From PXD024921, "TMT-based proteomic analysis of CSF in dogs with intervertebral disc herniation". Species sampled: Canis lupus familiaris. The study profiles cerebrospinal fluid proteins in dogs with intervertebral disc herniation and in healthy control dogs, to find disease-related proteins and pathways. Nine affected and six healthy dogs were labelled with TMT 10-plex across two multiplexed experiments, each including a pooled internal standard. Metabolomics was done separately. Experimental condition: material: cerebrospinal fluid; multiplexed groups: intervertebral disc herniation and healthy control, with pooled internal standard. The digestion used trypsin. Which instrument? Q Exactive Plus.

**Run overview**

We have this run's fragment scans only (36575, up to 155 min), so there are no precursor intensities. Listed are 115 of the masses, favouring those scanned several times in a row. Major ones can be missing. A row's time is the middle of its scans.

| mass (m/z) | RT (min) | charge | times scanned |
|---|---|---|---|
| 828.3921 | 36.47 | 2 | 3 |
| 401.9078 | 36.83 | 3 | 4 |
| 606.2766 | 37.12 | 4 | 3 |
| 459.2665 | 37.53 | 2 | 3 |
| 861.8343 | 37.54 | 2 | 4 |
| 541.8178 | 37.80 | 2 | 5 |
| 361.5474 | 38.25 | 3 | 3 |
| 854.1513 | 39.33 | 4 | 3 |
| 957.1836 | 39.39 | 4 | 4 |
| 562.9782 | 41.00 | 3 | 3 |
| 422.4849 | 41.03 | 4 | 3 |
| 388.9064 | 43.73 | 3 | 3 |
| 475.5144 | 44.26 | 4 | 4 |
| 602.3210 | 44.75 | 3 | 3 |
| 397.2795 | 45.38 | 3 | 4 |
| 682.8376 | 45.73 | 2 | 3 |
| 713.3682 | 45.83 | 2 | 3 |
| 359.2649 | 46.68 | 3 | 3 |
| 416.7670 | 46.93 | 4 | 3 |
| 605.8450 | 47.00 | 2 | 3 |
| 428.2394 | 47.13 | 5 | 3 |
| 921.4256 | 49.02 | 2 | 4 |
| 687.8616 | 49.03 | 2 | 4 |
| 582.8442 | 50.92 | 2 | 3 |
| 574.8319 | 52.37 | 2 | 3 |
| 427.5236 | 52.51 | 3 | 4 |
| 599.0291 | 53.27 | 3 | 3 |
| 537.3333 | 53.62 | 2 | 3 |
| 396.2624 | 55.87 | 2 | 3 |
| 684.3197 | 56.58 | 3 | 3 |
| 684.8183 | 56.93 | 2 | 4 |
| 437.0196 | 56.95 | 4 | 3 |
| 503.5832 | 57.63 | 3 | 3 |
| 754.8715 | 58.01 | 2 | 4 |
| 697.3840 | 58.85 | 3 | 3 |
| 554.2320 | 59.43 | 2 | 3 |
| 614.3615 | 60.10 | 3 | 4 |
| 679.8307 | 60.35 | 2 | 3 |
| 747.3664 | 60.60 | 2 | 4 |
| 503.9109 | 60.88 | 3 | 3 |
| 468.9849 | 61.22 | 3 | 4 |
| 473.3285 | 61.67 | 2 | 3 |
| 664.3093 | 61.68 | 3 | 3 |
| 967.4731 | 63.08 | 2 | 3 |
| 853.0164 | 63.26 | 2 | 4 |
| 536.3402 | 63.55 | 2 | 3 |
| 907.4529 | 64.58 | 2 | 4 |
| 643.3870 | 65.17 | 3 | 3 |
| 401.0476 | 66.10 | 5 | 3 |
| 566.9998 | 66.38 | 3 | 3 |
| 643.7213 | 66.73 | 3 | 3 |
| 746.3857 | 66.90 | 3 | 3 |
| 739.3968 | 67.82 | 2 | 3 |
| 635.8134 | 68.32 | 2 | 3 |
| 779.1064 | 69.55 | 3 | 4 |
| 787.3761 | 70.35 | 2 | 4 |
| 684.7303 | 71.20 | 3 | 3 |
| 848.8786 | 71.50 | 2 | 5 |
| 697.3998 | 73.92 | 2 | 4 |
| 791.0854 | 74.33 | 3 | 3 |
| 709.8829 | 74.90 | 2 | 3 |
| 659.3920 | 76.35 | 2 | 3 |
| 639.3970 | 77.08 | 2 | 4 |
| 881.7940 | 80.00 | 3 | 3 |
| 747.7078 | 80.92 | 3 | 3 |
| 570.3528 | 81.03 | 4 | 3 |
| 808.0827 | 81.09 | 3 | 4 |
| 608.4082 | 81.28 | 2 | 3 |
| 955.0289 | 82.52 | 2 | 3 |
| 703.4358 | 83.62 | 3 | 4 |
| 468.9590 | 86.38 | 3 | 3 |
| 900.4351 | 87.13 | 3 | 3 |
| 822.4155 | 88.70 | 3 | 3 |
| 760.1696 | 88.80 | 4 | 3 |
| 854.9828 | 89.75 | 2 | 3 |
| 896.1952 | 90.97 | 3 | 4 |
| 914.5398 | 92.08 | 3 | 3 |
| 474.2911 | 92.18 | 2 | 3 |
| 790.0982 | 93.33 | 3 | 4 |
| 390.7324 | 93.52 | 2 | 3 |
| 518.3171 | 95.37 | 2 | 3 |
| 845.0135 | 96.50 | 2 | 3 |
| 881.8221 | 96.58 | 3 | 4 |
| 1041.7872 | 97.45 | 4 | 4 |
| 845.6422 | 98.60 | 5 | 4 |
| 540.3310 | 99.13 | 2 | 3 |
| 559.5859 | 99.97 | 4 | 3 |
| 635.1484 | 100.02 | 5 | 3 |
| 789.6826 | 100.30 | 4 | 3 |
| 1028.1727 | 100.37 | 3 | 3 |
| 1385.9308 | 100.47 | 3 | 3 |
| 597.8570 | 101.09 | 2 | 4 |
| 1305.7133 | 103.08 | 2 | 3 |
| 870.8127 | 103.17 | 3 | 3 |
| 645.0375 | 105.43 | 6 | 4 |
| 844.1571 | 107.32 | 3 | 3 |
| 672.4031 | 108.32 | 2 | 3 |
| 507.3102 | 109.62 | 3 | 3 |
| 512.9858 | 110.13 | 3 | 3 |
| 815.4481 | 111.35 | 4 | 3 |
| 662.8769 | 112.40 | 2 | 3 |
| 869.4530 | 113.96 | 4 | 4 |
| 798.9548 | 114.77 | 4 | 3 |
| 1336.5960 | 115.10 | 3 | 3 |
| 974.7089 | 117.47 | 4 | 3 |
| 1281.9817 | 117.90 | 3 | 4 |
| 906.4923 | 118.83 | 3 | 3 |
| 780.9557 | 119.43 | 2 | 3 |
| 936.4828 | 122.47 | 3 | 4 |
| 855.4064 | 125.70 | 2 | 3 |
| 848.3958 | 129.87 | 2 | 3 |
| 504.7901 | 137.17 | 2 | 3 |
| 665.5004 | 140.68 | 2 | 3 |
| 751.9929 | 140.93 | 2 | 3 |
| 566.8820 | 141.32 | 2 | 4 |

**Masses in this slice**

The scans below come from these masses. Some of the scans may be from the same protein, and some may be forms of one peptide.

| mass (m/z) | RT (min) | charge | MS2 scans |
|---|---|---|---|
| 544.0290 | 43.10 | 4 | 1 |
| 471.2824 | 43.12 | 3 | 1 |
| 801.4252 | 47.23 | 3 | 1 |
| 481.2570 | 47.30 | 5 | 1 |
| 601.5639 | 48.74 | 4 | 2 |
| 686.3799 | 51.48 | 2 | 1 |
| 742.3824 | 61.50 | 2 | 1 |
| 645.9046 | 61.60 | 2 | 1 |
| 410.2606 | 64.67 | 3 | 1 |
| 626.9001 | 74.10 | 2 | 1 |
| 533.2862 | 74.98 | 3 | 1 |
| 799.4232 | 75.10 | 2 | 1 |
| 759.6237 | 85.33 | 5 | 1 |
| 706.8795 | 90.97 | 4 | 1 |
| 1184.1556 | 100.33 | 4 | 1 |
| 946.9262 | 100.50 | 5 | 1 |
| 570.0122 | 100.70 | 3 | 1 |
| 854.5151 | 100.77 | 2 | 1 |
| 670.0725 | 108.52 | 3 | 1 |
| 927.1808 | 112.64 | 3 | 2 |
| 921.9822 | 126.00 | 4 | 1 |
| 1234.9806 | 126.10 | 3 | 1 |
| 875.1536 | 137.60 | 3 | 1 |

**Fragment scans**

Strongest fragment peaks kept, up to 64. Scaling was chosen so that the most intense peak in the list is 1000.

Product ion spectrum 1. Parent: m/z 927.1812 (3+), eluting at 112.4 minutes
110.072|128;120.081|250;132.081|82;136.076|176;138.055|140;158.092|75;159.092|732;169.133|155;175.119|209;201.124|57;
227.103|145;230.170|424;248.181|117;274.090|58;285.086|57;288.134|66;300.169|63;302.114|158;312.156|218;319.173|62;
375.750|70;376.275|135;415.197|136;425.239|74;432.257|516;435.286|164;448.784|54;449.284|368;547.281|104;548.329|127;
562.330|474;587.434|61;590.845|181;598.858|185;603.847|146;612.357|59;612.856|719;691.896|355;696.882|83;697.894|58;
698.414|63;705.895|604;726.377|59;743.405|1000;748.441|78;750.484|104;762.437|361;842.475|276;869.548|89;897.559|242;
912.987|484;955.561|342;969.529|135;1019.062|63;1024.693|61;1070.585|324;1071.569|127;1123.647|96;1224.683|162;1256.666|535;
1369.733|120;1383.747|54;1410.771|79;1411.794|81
Hits:
1) [TMT6plex]-K[TMT6plex]YFPETWIWDLVPVDLSGR [99%]
Source protein: Pregnancy zone protein-like (LOC611458, A0A8C0NZB9)
Peak assignments:
- 175.119: y1
- 319.173: y3
- 432.257: y4
- 547.281: y5
- 743.405: y7
- 842.475: y8
- 955.561: y9
- 1070.585: y10
- 1256.666: y11
- 1369.733: y12
- 587.434: b1
- 750.484: b2
- 375.750: b2 2+
- 897.559: b3
- 449.284: b3 2+
- 1123.647: b5
- 562.330: b5 2+
- 612.856: b6 2+
- 1410.771: b7
- 705.895: b7 2+
- 762.437: b8 2+
- 912.987: b10 2+
- 969.529: b11 2+
- 1019.062: b12 2+
- 158.092: y1-NH3
- 726.377: y7-NH3
- 603.847: b6-H2O 2+
- 696.882: b7-H2O 2+
- 201.124: internal-LS
- 227.103: internal-PE
- 288.134: internal-TW
- 300.169: internal-WI
- 302.114: internal-WD
- 312.156: internal-PVD
- 415.197: internal-IWD
- 425.239: internal-DLVP
- 120.081: F immonium
- 136.076: Y immonium
- 159.092: W immonium
- 230.170: intact tag

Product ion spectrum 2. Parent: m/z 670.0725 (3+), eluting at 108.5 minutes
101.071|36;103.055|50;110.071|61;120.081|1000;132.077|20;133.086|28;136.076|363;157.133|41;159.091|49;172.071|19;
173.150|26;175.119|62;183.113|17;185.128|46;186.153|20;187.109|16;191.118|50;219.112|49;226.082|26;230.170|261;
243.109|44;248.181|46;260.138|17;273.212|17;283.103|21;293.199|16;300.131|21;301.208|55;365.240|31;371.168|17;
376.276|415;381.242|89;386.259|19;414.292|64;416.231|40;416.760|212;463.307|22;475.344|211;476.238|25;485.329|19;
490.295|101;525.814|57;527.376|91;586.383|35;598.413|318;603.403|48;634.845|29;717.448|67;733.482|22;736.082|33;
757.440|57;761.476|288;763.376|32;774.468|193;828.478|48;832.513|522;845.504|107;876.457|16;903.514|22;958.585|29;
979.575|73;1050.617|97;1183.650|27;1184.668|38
Hits:
1) [TMT6plex]-ALLAYAFALAGNQVK[TMT6plex] [99%]
Source protein: Pregnancy zone protein-like (LOC611458, A0A8C0NZB9)
Peak assignments:
- 376.276: y1
- 475.344: y2
- 603.403: y3
- 717.448: y4
- 774.468: y5
- 845.504: y6
- 958.585: y7
- 301.208: b1
- 414.292: b2
- 527.376: b3
- 598.413: b4
- 761.476: b5
- 832.513: b6
- 979.575: b7
- 1050.617: b8
- 757.440: y5-NH3
- 828.478: y6-NH3
- 273.212: a1
- 733.482: a5
- 157.133: internal-LA-CO
- 172.071: internal-GN
- 185.128: internal-LA
- 191.118: internal-AF-CO
- 219.112: internal-AF
- 243.109: internal-NQ
- 300.131: internal-GNQ
- 371.168: internal-AGNQ
- 101.071: Q immonium
- 120.081: F immonium
- 136.076: Y immonium
- 230.170: intact tag

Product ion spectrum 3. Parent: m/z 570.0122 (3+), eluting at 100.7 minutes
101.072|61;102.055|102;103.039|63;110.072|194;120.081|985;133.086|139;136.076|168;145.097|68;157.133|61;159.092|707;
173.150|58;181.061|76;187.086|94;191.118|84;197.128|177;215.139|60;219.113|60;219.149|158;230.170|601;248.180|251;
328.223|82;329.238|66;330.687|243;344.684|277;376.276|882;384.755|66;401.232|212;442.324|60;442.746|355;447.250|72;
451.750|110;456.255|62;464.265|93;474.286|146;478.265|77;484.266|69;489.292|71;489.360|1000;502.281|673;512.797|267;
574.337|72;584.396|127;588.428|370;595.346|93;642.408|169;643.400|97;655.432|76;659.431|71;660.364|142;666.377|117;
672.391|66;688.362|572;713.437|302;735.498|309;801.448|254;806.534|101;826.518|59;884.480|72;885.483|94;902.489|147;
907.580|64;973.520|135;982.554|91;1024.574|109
Hits:
1) [TMT6plex]-GNTWLTAFVLK[TMT6plex] [99%]
Source protein: Pregnancy zone protein-like (LOC611458, A0A8C0NZB9)
Peak assignments:
- 376.276: y1
- 489.360: y2
- 588.428: y3
- 735.498: y4
- 806.534: y5
- 907.580: y6
- 401.232: b2
- 502.281: b3
- 688.362: b4
- 801.448: b5
- 902.489: b6
- 973.520: b7
- 484.266: b3-H2O
- 884.480: b6-H2O
- 474.286: a3
- 660.364: a4
- 191.118: internal-AF-CO
- 197.128: internal-LT-H2O
- 215.139: internal-LT
- 219.113: internal-AF
- 120.081: F immonium
- 159.092: W immonium
- 230.170: intact tag

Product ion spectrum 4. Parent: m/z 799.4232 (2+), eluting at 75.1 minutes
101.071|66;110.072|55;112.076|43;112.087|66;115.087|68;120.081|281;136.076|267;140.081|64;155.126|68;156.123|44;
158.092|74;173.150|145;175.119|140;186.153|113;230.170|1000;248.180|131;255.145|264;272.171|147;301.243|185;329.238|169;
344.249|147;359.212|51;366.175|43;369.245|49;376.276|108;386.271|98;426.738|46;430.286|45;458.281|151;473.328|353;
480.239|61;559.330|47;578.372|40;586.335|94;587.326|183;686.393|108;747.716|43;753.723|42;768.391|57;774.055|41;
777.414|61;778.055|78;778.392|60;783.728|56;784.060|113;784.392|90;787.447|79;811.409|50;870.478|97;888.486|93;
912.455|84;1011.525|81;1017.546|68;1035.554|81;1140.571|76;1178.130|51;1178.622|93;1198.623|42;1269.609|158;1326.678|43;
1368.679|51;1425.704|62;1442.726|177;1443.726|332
Hits:
1) [TMT6plex]-VEEVTTFYQPR [99%]
Source protein: Pregnancy zone protein-like (LOC611458, A0A8C0NZB9)
Peak assignments:
- 175.119: y1
- 272.171: y2
- 811.409: y6
- 912.455: y7
- 1011.525: y8
- 1140.571: y9
- 1269.609: y10
- 329.238: b1
- 458.281: b2
- 587.326: b3
- 686.393: b4
- 787.447: b5
- 888.486: b6
- 1035.554: b7
- 1198.623: b8
- 1326.678: b9
- 158.092: y1-NH3
- 255.145: y2-NH3
- 870.478: b6-H2O
- 1017.546: b7-H2O
- 301.243: a1
- 430.286: a2
- 559.330: a3
- 101.071: Q immonium
- 112.087: R-NH3 immonium
- 120.081: F immonium
- 136.076: Y immonium
- 230.170: intact tag

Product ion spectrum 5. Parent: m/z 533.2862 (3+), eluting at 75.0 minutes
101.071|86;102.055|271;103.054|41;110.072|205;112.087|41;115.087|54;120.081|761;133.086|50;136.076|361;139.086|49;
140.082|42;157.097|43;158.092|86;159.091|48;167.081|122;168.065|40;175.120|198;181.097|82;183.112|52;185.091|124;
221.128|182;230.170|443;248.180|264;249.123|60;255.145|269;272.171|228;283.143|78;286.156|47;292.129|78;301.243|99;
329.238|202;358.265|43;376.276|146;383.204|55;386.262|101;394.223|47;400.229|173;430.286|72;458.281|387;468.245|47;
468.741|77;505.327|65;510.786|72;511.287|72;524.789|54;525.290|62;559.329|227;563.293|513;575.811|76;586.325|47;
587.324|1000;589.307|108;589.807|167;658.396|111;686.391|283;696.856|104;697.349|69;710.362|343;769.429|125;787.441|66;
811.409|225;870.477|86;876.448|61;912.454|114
The same neutral mass as scan 4, in a different charge state and at about the same time. The peaks in common include scan 4's b2, b3, b4, b5, y1, y2, y6 and y7.
Hits:
1) [TMT6plex]-VEEVTTFYQPR [99%]
Source protein: Pregnancy zone protein-like (LOC611458, A0A8C0NZB9)
Peak assignments:
- 175.120: y1
- 272.171: y2
- 400.229: y3
- 563.293: y4
- 710.362: y5
- 811.409: y6
- 912.454: y7
- 329.238: b1
- 458.281: b2
- 587.324: b3
- 686.391: b4
- 787.441: b5
- 158.092: y1-NH3
- 255.145: y2-NH3
- 383.204: y3-NH3
- 769.429: b5-H2O
- 870.477: b6-H2O
- 301.243: a1
- 430.286: a2
- 559.329: a3
- 658.396: a4
- 221.128: internal-TF-CO
- 249.123: internal-TF
- 292.129: internal-YQ
- 101.071: Q immonium
- 102.055: E immonium
- 112.087: R-NH3 immonium
- 120.081: F immonium
- 136.076: Y immonium
- 230.170: intact tag

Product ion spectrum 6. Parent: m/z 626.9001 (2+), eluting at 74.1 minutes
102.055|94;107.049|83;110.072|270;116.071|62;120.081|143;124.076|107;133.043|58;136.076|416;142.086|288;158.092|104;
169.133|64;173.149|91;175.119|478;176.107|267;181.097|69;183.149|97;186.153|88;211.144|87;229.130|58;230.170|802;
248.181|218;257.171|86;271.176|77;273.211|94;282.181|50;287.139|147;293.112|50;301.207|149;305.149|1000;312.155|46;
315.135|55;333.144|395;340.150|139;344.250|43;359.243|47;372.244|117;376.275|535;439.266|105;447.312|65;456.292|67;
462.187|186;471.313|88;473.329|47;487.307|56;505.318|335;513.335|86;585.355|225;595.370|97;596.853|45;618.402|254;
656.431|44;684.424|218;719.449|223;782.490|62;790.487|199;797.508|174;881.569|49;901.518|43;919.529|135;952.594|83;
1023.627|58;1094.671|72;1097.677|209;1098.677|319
Hits:
1) [TMT6plex]-AAVNVLPLAR [99%]
Source protein: Pregnancy zone protein-like (LOC611458, A0A8C0NZB9)
Peak assignments:
- 175.119: y1
- 359.243: y3
- 456.292: y4
- 782.490: y7
- 952.594: y9
- 301.207: b1
- 372.244: b2
- 471.313: b3
- 585.355: b4
- 684.424: b5
- 797.508: b6
- 158.092: y1-NH3
- 229.130: y2-NH3
- 439.266: y4-NH3
- 273.211: a1
- 344.250: a2
- 656.431: a5
- 282.181: internal-PLA
- 230.170: intact tag

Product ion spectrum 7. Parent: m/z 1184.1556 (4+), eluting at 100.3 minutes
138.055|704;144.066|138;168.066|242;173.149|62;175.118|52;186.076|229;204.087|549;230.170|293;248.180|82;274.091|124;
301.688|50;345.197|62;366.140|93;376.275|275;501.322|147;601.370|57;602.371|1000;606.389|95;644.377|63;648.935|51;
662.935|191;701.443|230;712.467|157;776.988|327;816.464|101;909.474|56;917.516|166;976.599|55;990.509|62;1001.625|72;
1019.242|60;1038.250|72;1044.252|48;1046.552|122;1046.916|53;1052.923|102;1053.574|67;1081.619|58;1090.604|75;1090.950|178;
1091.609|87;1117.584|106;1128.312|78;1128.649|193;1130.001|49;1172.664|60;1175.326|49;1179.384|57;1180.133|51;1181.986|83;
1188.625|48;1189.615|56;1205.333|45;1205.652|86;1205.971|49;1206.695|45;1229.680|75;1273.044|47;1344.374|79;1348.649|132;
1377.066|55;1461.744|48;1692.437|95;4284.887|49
Hits:
1) [TMT6plex]-DTVVK[TMT6plex]PLLVEPEGIEK[TMT6plex]EETFNTLLC[Carbamidomethyl]AAETDVPEK[TMT6plex] via the M+3 peak [90%]
2) [TMT6plex]-DTVVK[TMT6plex]PLLVEPEGIEK[TMT6plex]EETFN[Deamidated]TLLC[Carbamidomethyl]AAETDVPEK[TMT6plex] via the M+2 peak [10%]
Either deamidation, or the instrument picked a heavier isotope.
Source protein: Pregnancy zone protein-like (LOC611458, A0A8C0NZB9)
Peak assignments under the best match:
- 376.275: y1
- 602.371: y3
- 301.688: y3 2+
- 701.443: y4
- 816.464: y5
- 917.516: y6
- 1046.552: y7
- 1117.584: y8
- 1188.625: y9
- 1348.649: y10
- 1461.744: y11
- 345.197: b1
- 644.377: b4
- 501.322: b5 2+
- 606.389: b7 2+
- 662.935: b8 2+
- 712.467: b9 2+
- 776.988: b10 2+
- 1019.242: b21 3+
- 1052.923: b22 3+
- 1128.312: b24 3+
- 1205.333: b26 3+
- 1377.066: b31 3+
- 230.170: intact tag
- 1128.649: b24 3+ isotope

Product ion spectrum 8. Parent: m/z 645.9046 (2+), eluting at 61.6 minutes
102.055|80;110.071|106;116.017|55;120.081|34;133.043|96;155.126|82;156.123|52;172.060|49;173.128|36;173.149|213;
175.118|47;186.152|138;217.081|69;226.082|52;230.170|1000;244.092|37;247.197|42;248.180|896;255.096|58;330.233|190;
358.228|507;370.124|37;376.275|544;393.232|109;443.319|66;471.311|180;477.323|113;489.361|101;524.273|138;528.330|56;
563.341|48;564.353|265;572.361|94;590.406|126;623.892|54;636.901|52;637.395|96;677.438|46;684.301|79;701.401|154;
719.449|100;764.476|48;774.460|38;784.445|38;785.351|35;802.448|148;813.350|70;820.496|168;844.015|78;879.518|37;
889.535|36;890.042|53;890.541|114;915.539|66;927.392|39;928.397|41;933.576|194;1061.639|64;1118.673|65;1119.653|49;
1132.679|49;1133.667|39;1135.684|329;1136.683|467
Hits:
1) [TMT6plex]-QLTETIK[TMT6plex] [99%]
Source protein: Pregnancy zone protein-like (LOC611458, A0A8C0NZB9)
Peak assignments:
- 376.275: y1
- 489.361: y2
- 590.406: y3
- 719.449: y4
- 820.496: y5
- 933.576: y6
- 358.228: b1
- 471.311: b2
- 572.361: b3
- 701.401: b4
- 802.448: b5
- 915.539: b6
- 784.445: b5-H2O
- 330.233: a1
- 443.319: a2
- 774.460: a5
- 636.901: p-H2O 2+
- 637.395: p-NH3 2+
- 102.055: E immonium
- 230.170: intact tag
Probable co-eluting peptide: [TMT6plex]-YMC[Carbamidomethyl]ENQDSISTK[TMT6plex]/3 at m/z 645.32, with y2 477.323, b2 524.273, y3 564.353, y4 677.438, b3 684.301, b4 813.350, b5 927.392

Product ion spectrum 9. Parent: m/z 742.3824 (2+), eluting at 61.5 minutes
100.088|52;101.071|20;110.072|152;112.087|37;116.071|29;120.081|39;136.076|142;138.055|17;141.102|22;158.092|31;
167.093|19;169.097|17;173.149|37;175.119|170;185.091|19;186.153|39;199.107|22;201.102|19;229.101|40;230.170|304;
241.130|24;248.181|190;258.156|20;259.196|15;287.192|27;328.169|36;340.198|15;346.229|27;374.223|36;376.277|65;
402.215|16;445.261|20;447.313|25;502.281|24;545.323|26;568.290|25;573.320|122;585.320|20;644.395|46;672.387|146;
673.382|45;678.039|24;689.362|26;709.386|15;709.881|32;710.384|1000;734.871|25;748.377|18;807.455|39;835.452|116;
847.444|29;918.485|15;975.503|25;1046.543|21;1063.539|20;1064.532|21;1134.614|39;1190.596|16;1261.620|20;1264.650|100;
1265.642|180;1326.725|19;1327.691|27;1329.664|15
Hits:
1) [TMT6plex]-GSAGAVYPMVM[Oxidation]R [70%]
2) [TMT6plex]-GSAGAVYPM[Oxidation]VMR [30%]
The doubt is over which residue is modified.
Source protein: Pregnancy zone protein-like (LOC611458, A0A8C0NZB9)
Peak assignments under the best match:
- 175.119: y1
- 287.192: b1
- 374.223: b2
- 445.261: b3
- 502.281: b4
- 573.320: b5
- 672.387: b6
- 835.452: b7
- 1063.539: b9
- 158.092: y1-NH3
- 258.156: y2-CH4SO
- 585.320: y5-CH4SO
- 748.377: y6-CH4SO
- 847.444: y7-CH4SO
- 918.485: y8-CH4SO
- 975.503: y9-CH4SO
- 1046.543: y10-CH4SO
- 259.196: a1
- 346.229: a2
- 545.323: a5
- 644.395: a6
- 807.455: a7
- 710.384: p-CH4SO 2+
- 328.169: internal-PMV
- 112.087: R-NH3 immonium
- 136.076: Y immonium
- 230.170: intact tag

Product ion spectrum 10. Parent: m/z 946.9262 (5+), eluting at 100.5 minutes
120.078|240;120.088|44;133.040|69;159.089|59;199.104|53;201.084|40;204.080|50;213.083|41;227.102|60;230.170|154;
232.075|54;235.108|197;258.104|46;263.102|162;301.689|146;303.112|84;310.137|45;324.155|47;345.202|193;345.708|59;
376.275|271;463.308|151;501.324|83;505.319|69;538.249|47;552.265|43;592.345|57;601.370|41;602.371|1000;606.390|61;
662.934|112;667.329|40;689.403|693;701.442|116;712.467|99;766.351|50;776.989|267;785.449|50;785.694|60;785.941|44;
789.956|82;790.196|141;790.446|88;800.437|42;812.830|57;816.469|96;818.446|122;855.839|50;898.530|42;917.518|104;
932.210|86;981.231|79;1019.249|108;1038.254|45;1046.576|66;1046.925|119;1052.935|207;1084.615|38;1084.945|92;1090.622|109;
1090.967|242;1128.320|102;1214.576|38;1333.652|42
Hits:
1) [TMT6plex]-DTVVK[TMT6plex]PLLVEPEGIEK[TMT6plex]EETFNTLLC[Carbamidomethyl]AAETDVPEK[TMT6plex] [99%]
Source protein: Pregnancy zone protein-like (LOC611458, A0A8C0NZB9)
Peak assignments:
- 376.275: y1
- 505.319: y2
- 602.371: y3
- 301.689: y3 2+
- 701.442: y4
- 816.469: y5
- 917.518: y6
- 345.202: b1
- 501.324: b5 2+
- 606.390: b7 2+
- 662.934: b8 2+
- 712.467: b9 2+
- 776.989: b10 2+
- 898.530: b18 3+
- 932.210: b19 3+
- 981.231: b20 3+
- 1019.249: b21 3+
- 1052.935: b22 3+
- 1090.622: b23 3+
- 1128.320: b24 3+
- 204.080: internal-C[Carbamidomethyl]A-CO
- 227.102: internal-EP
- 232.075: internal-C[Carbamidomethyl]A
- 303.112: internal-C[Carbamidomethyl]AA
- 120.078: F immonium
- 230.170: intact tag

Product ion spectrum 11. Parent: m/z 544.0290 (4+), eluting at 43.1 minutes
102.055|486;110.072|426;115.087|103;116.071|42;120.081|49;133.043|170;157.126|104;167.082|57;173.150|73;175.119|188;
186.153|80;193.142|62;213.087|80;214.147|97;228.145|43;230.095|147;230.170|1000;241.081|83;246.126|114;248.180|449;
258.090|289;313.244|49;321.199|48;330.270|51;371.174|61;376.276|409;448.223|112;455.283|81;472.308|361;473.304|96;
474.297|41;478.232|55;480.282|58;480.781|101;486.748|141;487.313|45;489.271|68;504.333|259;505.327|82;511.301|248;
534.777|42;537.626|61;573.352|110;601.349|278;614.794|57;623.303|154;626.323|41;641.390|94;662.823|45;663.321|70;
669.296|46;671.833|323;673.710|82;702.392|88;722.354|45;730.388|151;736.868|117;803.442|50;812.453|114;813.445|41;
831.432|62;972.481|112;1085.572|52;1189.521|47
Hits:
1) K[TMT6plex]NEETPC[Carbamidomethyl]IC[Carbamidomethyl]GNHQK[TMT6plex] [99%]
Source protein: Pregnancy zone protein-like (LOC611458, A0A8C0NZB9)
Peak assignments:
- 376.276: y1
- 504.333: y2
- 641.390: y3
- 321.199: y3 2+
- 812.453: y5
- 972.481: y6
- 486.748: y6 2+
- 1085.572: y7
- 623.303: y8 2+
- 671.833: y9 2+
- 448.223: y9 3+
- 722.354: y10 2+
- 472.308: b2
- 601.349: b3
- 730.388: b4
- 831.432: b5
- 487.313: y2-NH3
- 478.232: y6-NH3 2+
- 534.777: y7-NH3 2+
- 614.794: y8-NH3 2+
- 663.321: y9-NH3 2+
- 455.283: b2-NH3
- 228.145: b2-NH3 2+
- 330.270: a1
- 573.352: a3
- 702.392: a4
- 803.442: a5
- 230.095: internal-PC[Carbamidomethyl]-CO
- 258.090: internal-PC[Carbamidomethyl]
- 371.174: internal-PC[Carbamidomethyl]I
- 102.055: E immonium
- 110.072: H immonium
- 133.043: C(cam) immonium
- 230.170: intact tag

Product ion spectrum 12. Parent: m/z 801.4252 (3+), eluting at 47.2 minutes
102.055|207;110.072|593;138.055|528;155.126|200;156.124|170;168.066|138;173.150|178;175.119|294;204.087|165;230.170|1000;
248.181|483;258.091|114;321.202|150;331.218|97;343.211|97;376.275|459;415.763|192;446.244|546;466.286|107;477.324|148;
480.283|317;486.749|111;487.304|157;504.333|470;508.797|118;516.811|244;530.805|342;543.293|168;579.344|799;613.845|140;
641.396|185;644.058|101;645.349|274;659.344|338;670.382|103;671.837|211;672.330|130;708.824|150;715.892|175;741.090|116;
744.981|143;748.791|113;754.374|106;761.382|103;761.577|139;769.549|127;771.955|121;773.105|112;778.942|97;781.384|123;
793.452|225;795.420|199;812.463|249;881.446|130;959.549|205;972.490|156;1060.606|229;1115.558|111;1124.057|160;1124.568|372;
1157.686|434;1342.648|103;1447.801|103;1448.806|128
Relative to scan 11, this peptide measures about 229.17 Da heavier. The peaks in common include scan 11's y1, y2, y3, y3 2+, y5, y6, y6 2+ and y9 2+. Moved by the same mass: that scan's b4 to 959.549, b5 to 1060.606.
Hits:
1) [TMT6plex]-K[TMT6plex]NEETPC[Carbamidomethyl]IC[Carbamidomethyl]GNHQK[TMT6plex] [99%]
Source protein: Pregnancy zone protein-like (LOC611458, A0A8C0NZB9)
Peak assignments:
- 376.275: y1
- 504.333: y2
- 641.396: y3
- 321.202: y3 2+
- 812.463: y5
- 972.490: y6
- 486.749: y6 2+
- 543.293: y7 2+
- 1342.648: y9
- 671.837: y9 2+
- 415.763: b3 2+
- 959.549: b4
- 480.283: b4 2+
- 1060.606: b5
- 530.805: b5 2+
- 659.344: b7 2+
- 715.892: b8 2+
- 881.446: b11 2+
- 487.304: y2-NH3
- 795.420: p-H2O 3+
- 102.055: E immonium
- 110.072: H immonium
- 230.170: intact tag

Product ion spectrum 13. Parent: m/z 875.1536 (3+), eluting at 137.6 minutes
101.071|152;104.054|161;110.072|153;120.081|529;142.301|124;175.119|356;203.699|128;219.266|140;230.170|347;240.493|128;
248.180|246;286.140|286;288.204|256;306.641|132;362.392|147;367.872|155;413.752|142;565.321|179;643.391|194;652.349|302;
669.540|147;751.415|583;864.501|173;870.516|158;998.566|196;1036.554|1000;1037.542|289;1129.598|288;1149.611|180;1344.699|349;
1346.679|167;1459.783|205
Hits:
1) [TMT6plex]-ATYSVLGDILGSAM[Oxidation]QNLQNLLR via the M+1 peak [90%]
Source protein: Pregnancy zone protein-like (LOC611458, A0A8C0NZB9)
Peak assignments:
- 175.119: y1
- 288.204: y2
- 643.391: y5
- 870.516: y7
- 998.566: y8
- 565.321: b3
- 652.349: b4
- 751.415: b5
- 864.501: b6
- 1036.554: b8
- 1459.783: b13-H2O
- 286.140: internal-LGD
- 101.071: Q immonium
- 104.054: M immonium
- 230.170: intact tag

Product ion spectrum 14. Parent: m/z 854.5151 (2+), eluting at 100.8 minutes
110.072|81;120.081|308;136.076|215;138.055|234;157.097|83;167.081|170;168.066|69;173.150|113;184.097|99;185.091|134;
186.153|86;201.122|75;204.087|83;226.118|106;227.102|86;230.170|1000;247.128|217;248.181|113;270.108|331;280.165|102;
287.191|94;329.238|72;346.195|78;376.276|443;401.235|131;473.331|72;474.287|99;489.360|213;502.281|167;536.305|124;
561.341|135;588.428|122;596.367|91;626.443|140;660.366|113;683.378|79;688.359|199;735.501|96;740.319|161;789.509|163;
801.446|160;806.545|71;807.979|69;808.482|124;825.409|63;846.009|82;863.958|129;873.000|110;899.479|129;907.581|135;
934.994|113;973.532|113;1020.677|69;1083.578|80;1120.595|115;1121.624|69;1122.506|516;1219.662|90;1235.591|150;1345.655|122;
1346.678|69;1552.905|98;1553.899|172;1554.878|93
The same neutral mass as scan 3, at another charge and at about the same time. The peaks in common include that scan's b5, b7, y1, y2, y3, y4, y5 and y6.
Hits:
1) [TMT6plex]-GNTWLTAFVLK[TMT6plex] [99%]
Source protein: Pregnancy zone protein-like (LOC611458, A0A8C0NZB9)
Peak assignments:
- 376.276: y1
- 489.360: y2
- 588.428: y3
- 735.501: y4
- 806.545: y5
- 907.581: y6
- 1020.677: y7
- 287.191: b1
- 401.235: b2
- 502.281: b3
- 688.359: b4
- 801.446: b5
- 973.532: b7
- 1120.595: b8
- 1219.662: b9
- 789.509: y5-NH3
- 474.287: a3
- 660.366: a4
- 846.009: p-NH3 2+
- 120.081: F immonium
- 230.170: intact tag

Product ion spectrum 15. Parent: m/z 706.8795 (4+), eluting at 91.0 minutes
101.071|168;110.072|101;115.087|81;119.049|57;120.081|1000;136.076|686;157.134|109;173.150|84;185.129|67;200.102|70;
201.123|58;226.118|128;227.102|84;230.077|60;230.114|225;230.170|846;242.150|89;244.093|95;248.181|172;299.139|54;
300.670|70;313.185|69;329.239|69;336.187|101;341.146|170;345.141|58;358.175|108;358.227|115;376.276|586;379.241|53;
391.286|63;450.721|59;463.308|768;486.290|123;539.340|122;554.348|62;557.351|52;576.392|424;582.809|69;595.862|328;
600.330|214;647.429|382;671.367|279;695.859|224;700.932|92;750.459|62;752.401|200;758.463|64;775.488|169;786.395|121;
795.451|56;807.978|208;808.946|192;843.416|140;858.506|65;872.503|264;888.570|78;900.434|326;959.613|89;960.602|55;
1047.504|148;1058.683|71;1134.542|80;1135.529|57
Hits:
1) [TMT6plex]-QQNAN[Deamidated]GGFSSTQDTVVALQALSK[TMT6plex] via the M+1 peak [90%]
Source protein: Pregnancy zone protein-like (LOC611458, A0A8C0NZB9)
Peak assignments:
- 376.276: y1
- 463.308: y2
- 576.392: y3
- 647.429: y4
- 775.488: y5
- 888.570: y6
- 959.613: y7
- 1058.683: y8
- 358.227: b1
- 486.290: b2
- 600.330: b3
- 671.367: b4
- 786.395: b5
- 843.416: b6
- 900.434: b7
- 1047.504: b8
- 1134.542: b9
- 758.463: y5-NH3
- 379.241: y5-H2O 2+
- 157.134: internal-AL-CO
- 185.129: internal-AL
- 200.102: internal-QA
- 201.123: internal-TV
- 230.077: internal-N[Deamidated]GG
- 230.114: internal-TQ
- 242.150: internal-LQ
- 244.093: internal-QD
- 313.185: internal-ALQ
- 345.141: internal-TQD
- 101.071: Q immonium
- 120.081: F immonium
- 230.170: intact tag

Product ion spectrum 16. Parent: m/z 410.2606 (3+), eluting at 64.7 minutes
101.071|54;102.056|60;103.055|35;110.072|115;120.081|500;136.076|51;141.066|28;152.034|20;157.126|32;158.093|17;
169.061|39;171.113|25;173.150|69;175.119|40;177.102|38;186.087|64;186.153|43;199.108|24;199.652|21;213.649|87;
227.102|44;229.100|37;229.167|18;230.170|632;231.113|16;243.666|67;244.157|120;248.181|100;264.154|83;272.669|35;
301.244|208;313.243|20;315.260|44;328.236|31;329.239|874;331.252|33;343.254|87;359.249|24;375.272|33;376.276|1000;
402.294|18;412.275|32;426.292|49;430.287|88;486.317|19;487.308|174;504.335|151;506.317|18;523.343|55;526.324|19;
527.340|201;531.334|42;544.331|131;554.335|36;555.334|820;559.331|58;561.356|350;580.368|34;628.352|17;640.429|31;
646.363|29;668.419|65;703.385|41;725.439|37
Hits:
1) [TMT6plex]-VPELGQK[TMT6plex] [99%]
Source protein: Pregnancy zone protein-like (LOC611458, A0A8C0NZB9)
Peak assignments:
- 376.276: y1
- 504.335: y2
- 561.356: y3
- 329.239: b1
- 426.292: b2
- 555.334: b3
- 668.419: b4
- 725.439: b5
- 359.249: y1-NH3
- 487.308: y2-NH3
- 244.157: y2-NH3 2+
- 544.331: y3-NH3
- 272.669: y3-NH3 2+
- 301.244: a1
- 527.340: a3
- 158.093: internal-GQ-CO
- 171.113: internal-LG
- 186.087: internal-GQ
- 199.108: internal-PE-CO
- 227.102: internal-PE
- 101.071: Q immonium
- 102.056: E immonium
- 230.170: intact tag

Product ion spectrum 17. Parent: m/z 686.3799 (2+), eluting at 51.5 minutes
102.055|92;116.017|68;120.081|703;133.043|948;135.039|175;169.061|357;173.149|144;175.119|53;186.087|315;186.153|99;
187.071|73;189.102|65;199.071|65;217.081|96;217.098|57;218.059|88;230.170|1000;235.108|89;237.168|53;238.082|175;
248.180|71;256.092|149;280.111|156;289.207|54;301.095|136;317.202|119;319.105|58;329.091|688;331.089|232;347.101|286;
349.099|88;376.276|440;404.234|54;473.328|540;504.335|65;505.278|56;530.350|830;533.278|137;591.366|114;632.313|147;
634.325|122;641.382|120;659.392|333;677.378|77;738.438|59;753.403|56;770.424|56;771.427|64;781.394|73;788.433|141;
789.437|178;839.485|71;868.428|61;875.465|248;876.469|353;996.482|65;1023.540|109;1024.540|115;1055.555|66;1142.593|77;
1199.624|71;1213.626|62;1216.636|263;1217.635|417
Hits:
1) [TMT6plex]-SSETFSQK[TMT6plex] [99%]
Source protein: Pregnancy zone protein-like (LOC611458, A0A8C0NZB9)
Peak assignments:
- 376.276: y1
- 504.335: y2
- 591.366: y3
- 738.438: y4
- 839.485: y5
- 1055.555: y7
- 317.202: b1
- 404.234: b2
- 533.278: b3
- 634.325: b4
- 781.394: b5
- 868.428: b6
- 996.482: b7
- 289.207: a1
- 505.278: a3
- 753.403: a5
- 677.378: p-H2O 2+
- 102.055: E immonium
- 120.081: F immonium
- 230.170: intact tag

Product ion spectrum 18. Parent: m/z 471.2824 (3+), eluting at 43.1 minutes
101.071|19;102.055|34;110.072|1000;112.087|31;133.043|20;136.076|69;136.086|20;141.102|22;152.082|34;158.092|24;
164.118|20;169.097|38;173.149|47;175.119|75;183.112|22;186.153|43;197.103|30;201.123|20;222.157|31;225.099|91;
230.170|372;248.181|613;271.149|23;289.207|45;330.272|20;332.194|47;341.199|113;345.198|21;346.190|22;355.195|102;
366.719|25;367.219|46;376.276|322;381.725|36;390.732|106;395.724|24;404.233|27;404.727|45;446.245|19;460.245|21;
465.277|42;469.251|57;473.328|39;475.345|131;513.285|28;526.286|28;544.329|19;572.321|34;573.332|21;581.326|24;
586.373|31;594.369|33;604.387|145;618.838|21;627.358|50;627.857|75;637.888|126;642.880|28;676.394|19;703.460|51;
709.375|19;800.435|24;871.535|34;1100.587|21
Hits:
1) [TMT6plex]-HSSPAVEVK[TMT6plex] [99%]
Source protein: Pregnancy zone protein-like (LOC611458, A0A8C0NZB9)
Peak assignments:
- 376.276: y1
- 475.345: y2
- 604.387: y3
- 703.460: y4
- 871.535: y6
- 271.149: b3 2+
- 709.375: b5
- 355.195: b5 2+
- 404.727: b6 2+
- 469.251: b7 2+
- 586.373: y3-H2O
- 346.190: b5-H2O 2+
- 395.724: b6-H2O 2+
- 460.245: b7-H2O 2+
- 465.277: p-H2O 3+
- 141.102: internal-PA-CO
- 169.097: internal-PA
- 102.055: E immonium
- 110.072: H immonium
- 230.170: intact tag

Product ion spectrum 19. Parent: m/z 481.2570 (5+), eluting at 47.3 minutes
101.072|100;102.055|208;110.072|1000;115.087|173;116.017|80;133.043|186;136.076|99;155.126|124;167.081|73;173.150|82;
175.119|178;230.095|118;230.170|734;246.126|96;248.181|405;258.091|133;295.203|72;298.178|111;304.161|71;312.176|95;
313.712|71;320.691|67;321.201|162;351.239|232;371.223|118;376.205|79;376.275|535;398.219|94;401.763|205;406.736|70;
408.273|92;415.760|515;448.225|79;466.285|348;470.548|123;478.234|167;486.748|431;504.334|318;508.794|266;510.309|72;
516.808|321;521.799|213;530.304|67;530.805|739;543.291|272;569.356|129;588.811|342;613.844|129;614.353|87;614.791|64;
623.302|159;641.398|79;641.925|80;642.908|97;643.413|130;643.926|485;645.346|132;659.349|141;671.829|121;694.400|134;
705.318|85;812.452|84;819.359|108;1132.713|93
The same neutral mass as scan 12, in a different charge state and at about the same time. Recurring here: scan 12's y1, y2, y3, y3 2+, y5, y6 2+, y7 2+ and y9 2+.
Hits:
1) [TMT6plex]-K[TMT6plex]NEETPC[Carbamidomethyl]IC[Carbamidomethyl]GNHQK[TMT6plex] [98%]
Source protein: Pregnancy zone protein-like (LOC611458, A0A8C0NZB9)
Peak assignments:
- 376.275: y1
- 504.334: y2
- 641.398: y3
- 321.201: y3 2+
- 812.452: y5
- 406.736: y5 2+
- 486.748: y6 2+
- 543.291: y7 2+
- 623.302: y8 2+
- 671.829: y9 2+
- 448.225: y9 3+
- 351.239: b2 2+
- 415.760: b3 2+
- 530.805: b5 2+
- 659.349: b7 2+
- 398.219: y5-NH3 2+
- 478.234: y6-NH3 2+
- 614.791: y8-NH3 2+
- 521.799: b5-H2O 2+
- 230.095: internal-PC[Carbamidomethyl]-CO
- 258.091: internal-PC[Carbamidomethyl]
- 101.072: Q immonium
- 102.055: E immonium
- 110.072: H immonium
- 133.043: C(cam) immonium
- 230.170: intact tag

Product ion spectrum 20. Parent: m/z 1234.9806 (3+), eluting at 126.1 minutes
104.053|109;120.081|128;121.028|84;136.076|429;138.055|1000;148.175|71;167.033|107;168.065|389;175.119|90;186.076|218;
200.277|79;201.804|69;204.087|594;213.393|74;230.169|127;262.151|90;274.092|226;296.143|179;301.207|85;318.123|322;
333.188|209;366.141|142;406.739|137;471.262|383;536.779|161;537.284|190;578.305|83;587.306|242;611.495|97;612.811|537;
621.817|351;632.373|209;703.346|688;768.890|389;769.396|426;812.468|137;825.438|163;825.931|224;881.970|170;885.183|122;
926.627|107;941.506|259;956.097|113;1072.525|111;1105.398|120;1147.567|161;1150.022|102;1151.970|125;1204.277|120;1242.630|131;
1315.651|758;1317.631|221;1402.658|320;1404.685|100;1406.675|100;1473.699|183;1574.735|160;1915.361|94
Hits:
1) [TMT6plex]-APSVEVEMTSYLLLAYLTASP[Oxidation]APSSEDLSVASR via the M+3 peak [80%]
2) [TMT6plex]-APSVEVEMTSYLLLAYLTASPAP[Oxidation]SSEDLSVASR via the M+3 peak [5%]
The doubt is over which residue is modified.
Source protein: Pregnancy zone protein-like (LOC611458, A0A8C0NZB9)
Peak assignments under the best match:
- 175.119: y1
- 262.151: y2
- 333.188: y3
- 632.373: y6
- 1147.567: y11
- 301.207: b1
- 812.468: b6
- 941.506: b7
- 1242.630: b10-H2O
- 104.053: M immonium
- 136.076: Y immonium
- 230.169: intact tag

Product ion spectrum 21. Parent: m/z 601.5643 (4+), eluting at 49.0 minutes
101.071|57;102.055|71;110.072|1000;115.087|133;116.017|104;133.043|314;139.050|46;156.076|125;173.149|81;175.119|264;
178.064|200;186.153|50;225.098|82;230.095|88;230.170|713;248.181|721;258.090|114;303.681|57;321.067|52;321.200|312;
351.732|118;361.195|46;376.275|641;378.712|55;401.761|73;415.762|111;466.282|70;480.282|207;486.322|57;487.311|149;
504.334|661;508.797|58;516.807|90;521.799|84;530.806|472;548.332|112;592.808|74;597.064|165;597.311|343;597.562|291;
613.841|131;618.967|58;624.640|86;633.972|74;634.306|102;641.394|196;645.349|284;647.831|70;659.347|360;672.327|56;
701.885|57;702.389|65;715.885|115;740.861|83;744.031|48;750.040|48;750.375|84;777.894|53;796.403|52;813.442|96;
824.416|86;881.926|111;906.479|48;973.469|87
Relative to scan 12, this peptide measures about 0.97 Da heavier. The peaks in common include scan 12's b4 2+, b5 2+, b7 2+, b8 2+, y1, y2, y3 and y3 2+. Moved by the same mass, divided by the ion's charge: that scan's b11 2+ to 881.926, y5 to 813.442, y6 to 973.469, y9 2+ to 672.327.
Hits:
1) [TMT6plex]-K[TMT6plex]NEETPC[Carbamidomethyl]IC[Carbamidomethyl]GN[Deamidated]HQK[TMT6plex] [99%]
Source protein: Pregnancy zone protein-like (LOC611458, A0A8C0NZB9)
Peak assignments:
- 376.275: y1
- 504.334: y2
- 641.394: y3
- 321.200: y3 2+
- 378.712: y4 2+
- 813.442: y5
- 973.469: y6
- 672.327: y9 2+
- 415.762: b3 2+
- 480.282: b4 2+
- 530.806: b5 2+
- 659.347: b7 2+
- 715.885: b8 2+
- 824.416: b10 2+
- 881.926: b11 2+
- 633.972: b12 3+
- 486.322: y2-H2O
- 487.311: y2-NH3
- 521.799: b5-H2O 2+
- 597.064: p-H2O 4+
- 597.311: p-NH3 4+
- 230.095: internal-PC[Carbamidomethyl]-CO
- 258.090: internal-PC[Carbamidomethyl]
- 101.071: Q immonium
- 102.055: E immonium
- 110.072: H immonium
- 133.043: C(cam) immonium
- 230.170: intact tag
- 597.562: p-NH3 4+ isotope
- 634.306: b12 3+ isotope

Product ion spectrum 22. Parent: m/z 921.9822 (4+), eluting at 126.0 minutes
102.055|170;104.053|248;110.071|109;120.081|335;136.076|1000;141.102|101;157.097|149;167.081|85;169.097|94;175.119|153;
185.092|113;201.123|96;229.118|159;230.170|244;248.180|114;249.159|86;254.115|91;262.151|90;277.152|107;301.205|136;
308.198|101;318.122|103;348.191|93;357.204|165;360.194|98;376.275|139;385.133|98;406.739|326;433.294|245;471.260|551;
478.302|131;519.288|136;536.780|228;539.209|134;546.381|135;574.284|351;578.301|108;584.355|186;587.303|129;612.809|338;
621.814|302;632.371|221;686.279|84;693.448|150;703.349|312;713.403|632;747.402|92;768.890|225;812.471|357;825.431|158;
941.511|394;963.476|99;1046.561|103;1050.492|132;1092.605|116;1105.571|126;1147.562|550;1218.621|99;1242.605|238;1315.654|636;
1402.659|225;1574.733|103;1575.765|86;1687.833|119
Hits:
1) [TMT6plex]-APSVEVEMTSYLLLAYLTASPAPSSEDLSVASR via the M+1 peak [99%]
Source protein: Pregnancy zone protein-like (LOC611458, A0A8C0NZB9)
Peak assignments:
- 175.119: y1
- 262.151: y2
- 519.288: y5
- 632.371: y6
- 747.402: y7
- 963.476: y9
- 1050.492: y10
- 1147.562: y11
- 574.284: y11 2+
- 1315.654: y13
- 1402.659: y14
- 1687.833: y17
- 301.205: b1
- 584.355: b4
- 713.403: b5
- 812.471: b6
- 941.511: b7
- 1242.605: b10-H2O
- 141.102: internal-PA-CO
- 157.097: internal-PS-CO
- 167.081: internal-PS-H2O
- 169.097: internal-PA
- 185.092: internal-PS
- 201.123: internal-LS
- 229.118: internal-VE
- 249.159: internal-YL-CO
- 277.152: internal-YL
- 348.191: internal-LAY
- 102.055: E immonium
- 104.053: M immonium
- 136.076: Y immonium
- 230.170: intact tag

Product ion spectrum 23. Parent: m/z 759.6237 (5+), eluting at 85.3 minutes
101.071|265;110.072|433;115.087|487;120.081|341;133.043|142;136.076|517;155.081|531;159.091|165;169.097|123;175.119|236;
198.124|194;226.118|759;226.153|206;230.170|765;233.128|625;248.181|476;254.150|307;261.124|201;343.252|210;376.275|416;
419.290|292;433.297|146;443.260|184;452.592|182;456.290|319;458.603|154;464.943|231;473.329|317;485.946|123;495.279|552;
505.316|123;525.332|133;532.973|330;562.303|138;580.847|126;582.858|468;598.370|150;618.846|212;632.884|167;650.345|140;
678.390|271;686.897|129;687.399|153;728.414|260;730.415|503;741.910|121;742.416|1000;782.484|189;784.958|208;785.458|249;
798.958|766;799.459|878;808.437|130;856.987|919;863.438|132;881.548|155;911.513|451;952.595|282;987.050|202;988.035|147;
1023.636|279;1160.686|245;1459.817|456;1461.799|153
Against scan 6, the neutral mass is about 2541.30 Da heavier. Shared peaks include scan 6's y1, y4, y7 and y9.
Hits:
1) [TMT6plex]-IHK[TMT6plex]PNFC[Carbamidomethyl]QLPQPYPGVPMAHAAVNVLPLAR [99%]
Source protein: Pregnancy zone protein-like (LOC611458, A0A8C0NZB9)
Peak assignments:
- 175.119: y1
- 456.290: y4
- 782.484: y7
- 881.548: y8
- 952.595: y9
- 1023.636: y10
- 1160.686: y11
- 580.847: y11 2+
- 1459.817: y14
- 730.415: y14 2+
- 856.987: y17 2+
- 987.050: y19 2+
- 343.252: b1
- 419.290: b3 2+
- 598.370: b6 2+
- 678.390: b7 2+
- 452.592: b7 3+
- 742.416: b8 2+
- 495.279: b8 3+
- 798.958: b9 2+
- 532.973: b9 3+
- 911.513: b11 2+
- 155.081: internal-PG
- 198.124: internal-PQ-CO
- 226.118: internal-PQ
- 233.128: internal-PY-CO
- 254.150: internal-PGV
- 261.124: internal-PY
- 101.071: Q immonium
- 110.072: H immonium
- 120.081: F immonium
- 133.043: C(cam) immonium
- 136.076: Y immonium
- 230.170: intact tag
- 799.459: b9 2+ isotope

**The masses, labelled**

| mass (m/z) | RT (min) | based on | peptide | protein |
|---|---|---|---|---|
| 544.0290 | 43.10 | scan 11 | K[TMT6plex]NEETPC[Carbamidomethyl]IC[Carbamidomethyl]GNHQK[TMT6plex] | Pregnancy zone protein-like (A0A8C0NZB9) |
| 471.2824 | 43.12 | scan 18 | [TMT6plex]-HSSPAVEVK[TMT6plex] | Pregnancy zone protein-like (A0A8C0NZB9) |
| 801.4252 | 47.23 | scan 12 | [TMT6plex]-K[TMT6plex]NEETPC[Carbamidomethyl]IC[Carbamidomethyl]GNHQK[TMT6plex] | Pregnancy zone protein-like (A0A8C0NZB9) |
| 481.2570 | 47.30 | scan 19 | [TMT6plex]-K[TMT6plex]NEETPC[Carbamidomethyl]IC[Carbamidomethyl]GNHQK[TMT6plex] | Pregnancy zone protein-like (A0A8C0NZB9) |
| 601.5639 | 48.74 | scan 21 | [TMT6plex]-K[TMT6plex]NEETPC[Carbamidomethyl]IC[Carbamidomethyl]GN[Deamidated]HQK[TMT6plex] | Pregnancy zone protein-like (A0A8C0NZB9) |
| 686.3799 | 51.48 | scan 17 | [TMT6plex]-SSETFSQK[TMT6plex] | Pregnancy zone protein-like (A0A8C0NZB9) |
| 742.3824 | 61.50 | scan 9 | [TMT6plex]-GSAGAVYPMVM[Oxidation]R (site uncertain) | Pregnancy zone protein-like (A0A8C0NZB9) |
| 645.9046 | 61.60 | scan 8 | [TMT6plex]-QLTETIK[TMT6plex] | Pregnancy zone protein-like (A0A8C0NZB9) |
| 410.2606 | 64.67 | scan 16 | [TMT6plex]-VPELGQK[TMT6plex] | Pregnancy zone protein-like (A0A8C0NZB9) |
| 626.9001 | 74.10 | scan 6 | [TMT6plex]-AAVNVLPLAR | Pregnancy zone protein-like (A0A8C0NZB9) |
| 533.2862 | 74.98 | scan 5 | [TMT6plex]-VEEVTTFYQPR | Pregnancy zone protein-like (A0A8C0NZB9) |
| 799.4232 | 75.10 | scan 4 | [TMT6plex]-VEEVTTFYQPR | Pregnancy zone protein-like (A0A8C0NZB9) |
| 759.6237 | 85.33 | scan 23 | [TMT6plex]-IHK[TMT6plex]PNFC[Carbamidomethyl]QLPQPYPGVPMAHAAVNVLPLAR | Pregnancy zone protein-like (A0A8C0NZB9) |
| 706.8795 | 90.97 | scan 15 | [TMT6plex]-QQNAN[Deamidated]GGFSSTQDTVVALQALSK[TMT6plex] via the M+1 peak | Pregnancy zone protein-like (A0A8C0NZB9) |
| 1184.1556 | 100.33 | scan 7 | [TMT6plex]-DTVVK[TMT6plex]PLLVEPEGIEK[TMT6plex]EETFNTLLC[Carbamidomethyl]AAETDVPEK[TMT6plex] via the M+3 peak | Pregnancy zone protein-like (A0A8C0NZB9) |
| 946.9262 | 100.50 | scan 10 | [TMT6plex]-DTVVK[TMT6plex]PLLVEPEGIEK[TMT6plex]EETFNTLLC[Carbamidomethyl]AAETDVPEK[TMT6plex] | Pregnancy zone protein-like (A0A8C0NZB9) |
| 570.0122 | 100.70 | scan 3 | [TMT6plex]-GNTWLTAFVLK[TMT6plex] | Pregnancy zone protein-like (A0A8C0NZB9) |
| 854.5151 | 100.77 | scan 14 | [TMT6plex]-GNTWLTAFVLK[TMT6plex] | Pregnancy zone protein-like (A0A8C0NZB9) |
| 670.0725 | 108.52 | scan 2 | [TMT6plex]-ALLAYAFALAGNQVK[TMT6plex] | Pregnancy zone protein-like (A0A8C0NZB9) |
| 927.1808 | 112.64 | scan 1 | [TMT6plex]-K[TMT6plex]YFPETWIWDLVPVDLSGR | Pregnancy zone protein-like (A0A8C0NZB9) |
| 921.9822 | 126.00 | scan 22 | [TMT6plex]-APSVEVEMTSYLLLAYLTASPAPSSEDLSVASR via the M+1 peak | Pregnancy zone protein-like (A0A8C0NZB9) |
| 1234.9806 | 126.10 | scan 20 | [TMT6plex]-APSVEVEMTSYLLLAYLTASP[Oxidation]APSSEDLSVASR via the M+3 peak (site uncertain) | Pregnancy zone protein-like (A0A8C0NZB9) |
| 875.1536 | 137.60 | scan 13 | [TMT6plex]-ATYSVLGDILGSAM[Oxidation]QNLQNLLR via the M+1 peak | Pregnancy zone protein-like (A0A8C0NZB9) |

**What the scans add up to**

- Scans 1, 2, 3, 4, 5, 6, 7, 8, 9, 10, 11, 12, 13, 14, 15, 16, 17, 18, 19, 20, 21, 22 and 23: 16 peptides of Pregnancy zone protein-like (LOC611458, A0A8C0NZB9). These scans cover residues 681-731, 736-754, 844-857, 893-933, 949-970, 998-1004, 1040-1050, 1150-1164, 1191-1234, 1242-1264 and 1283-1290 of its 1478 residues.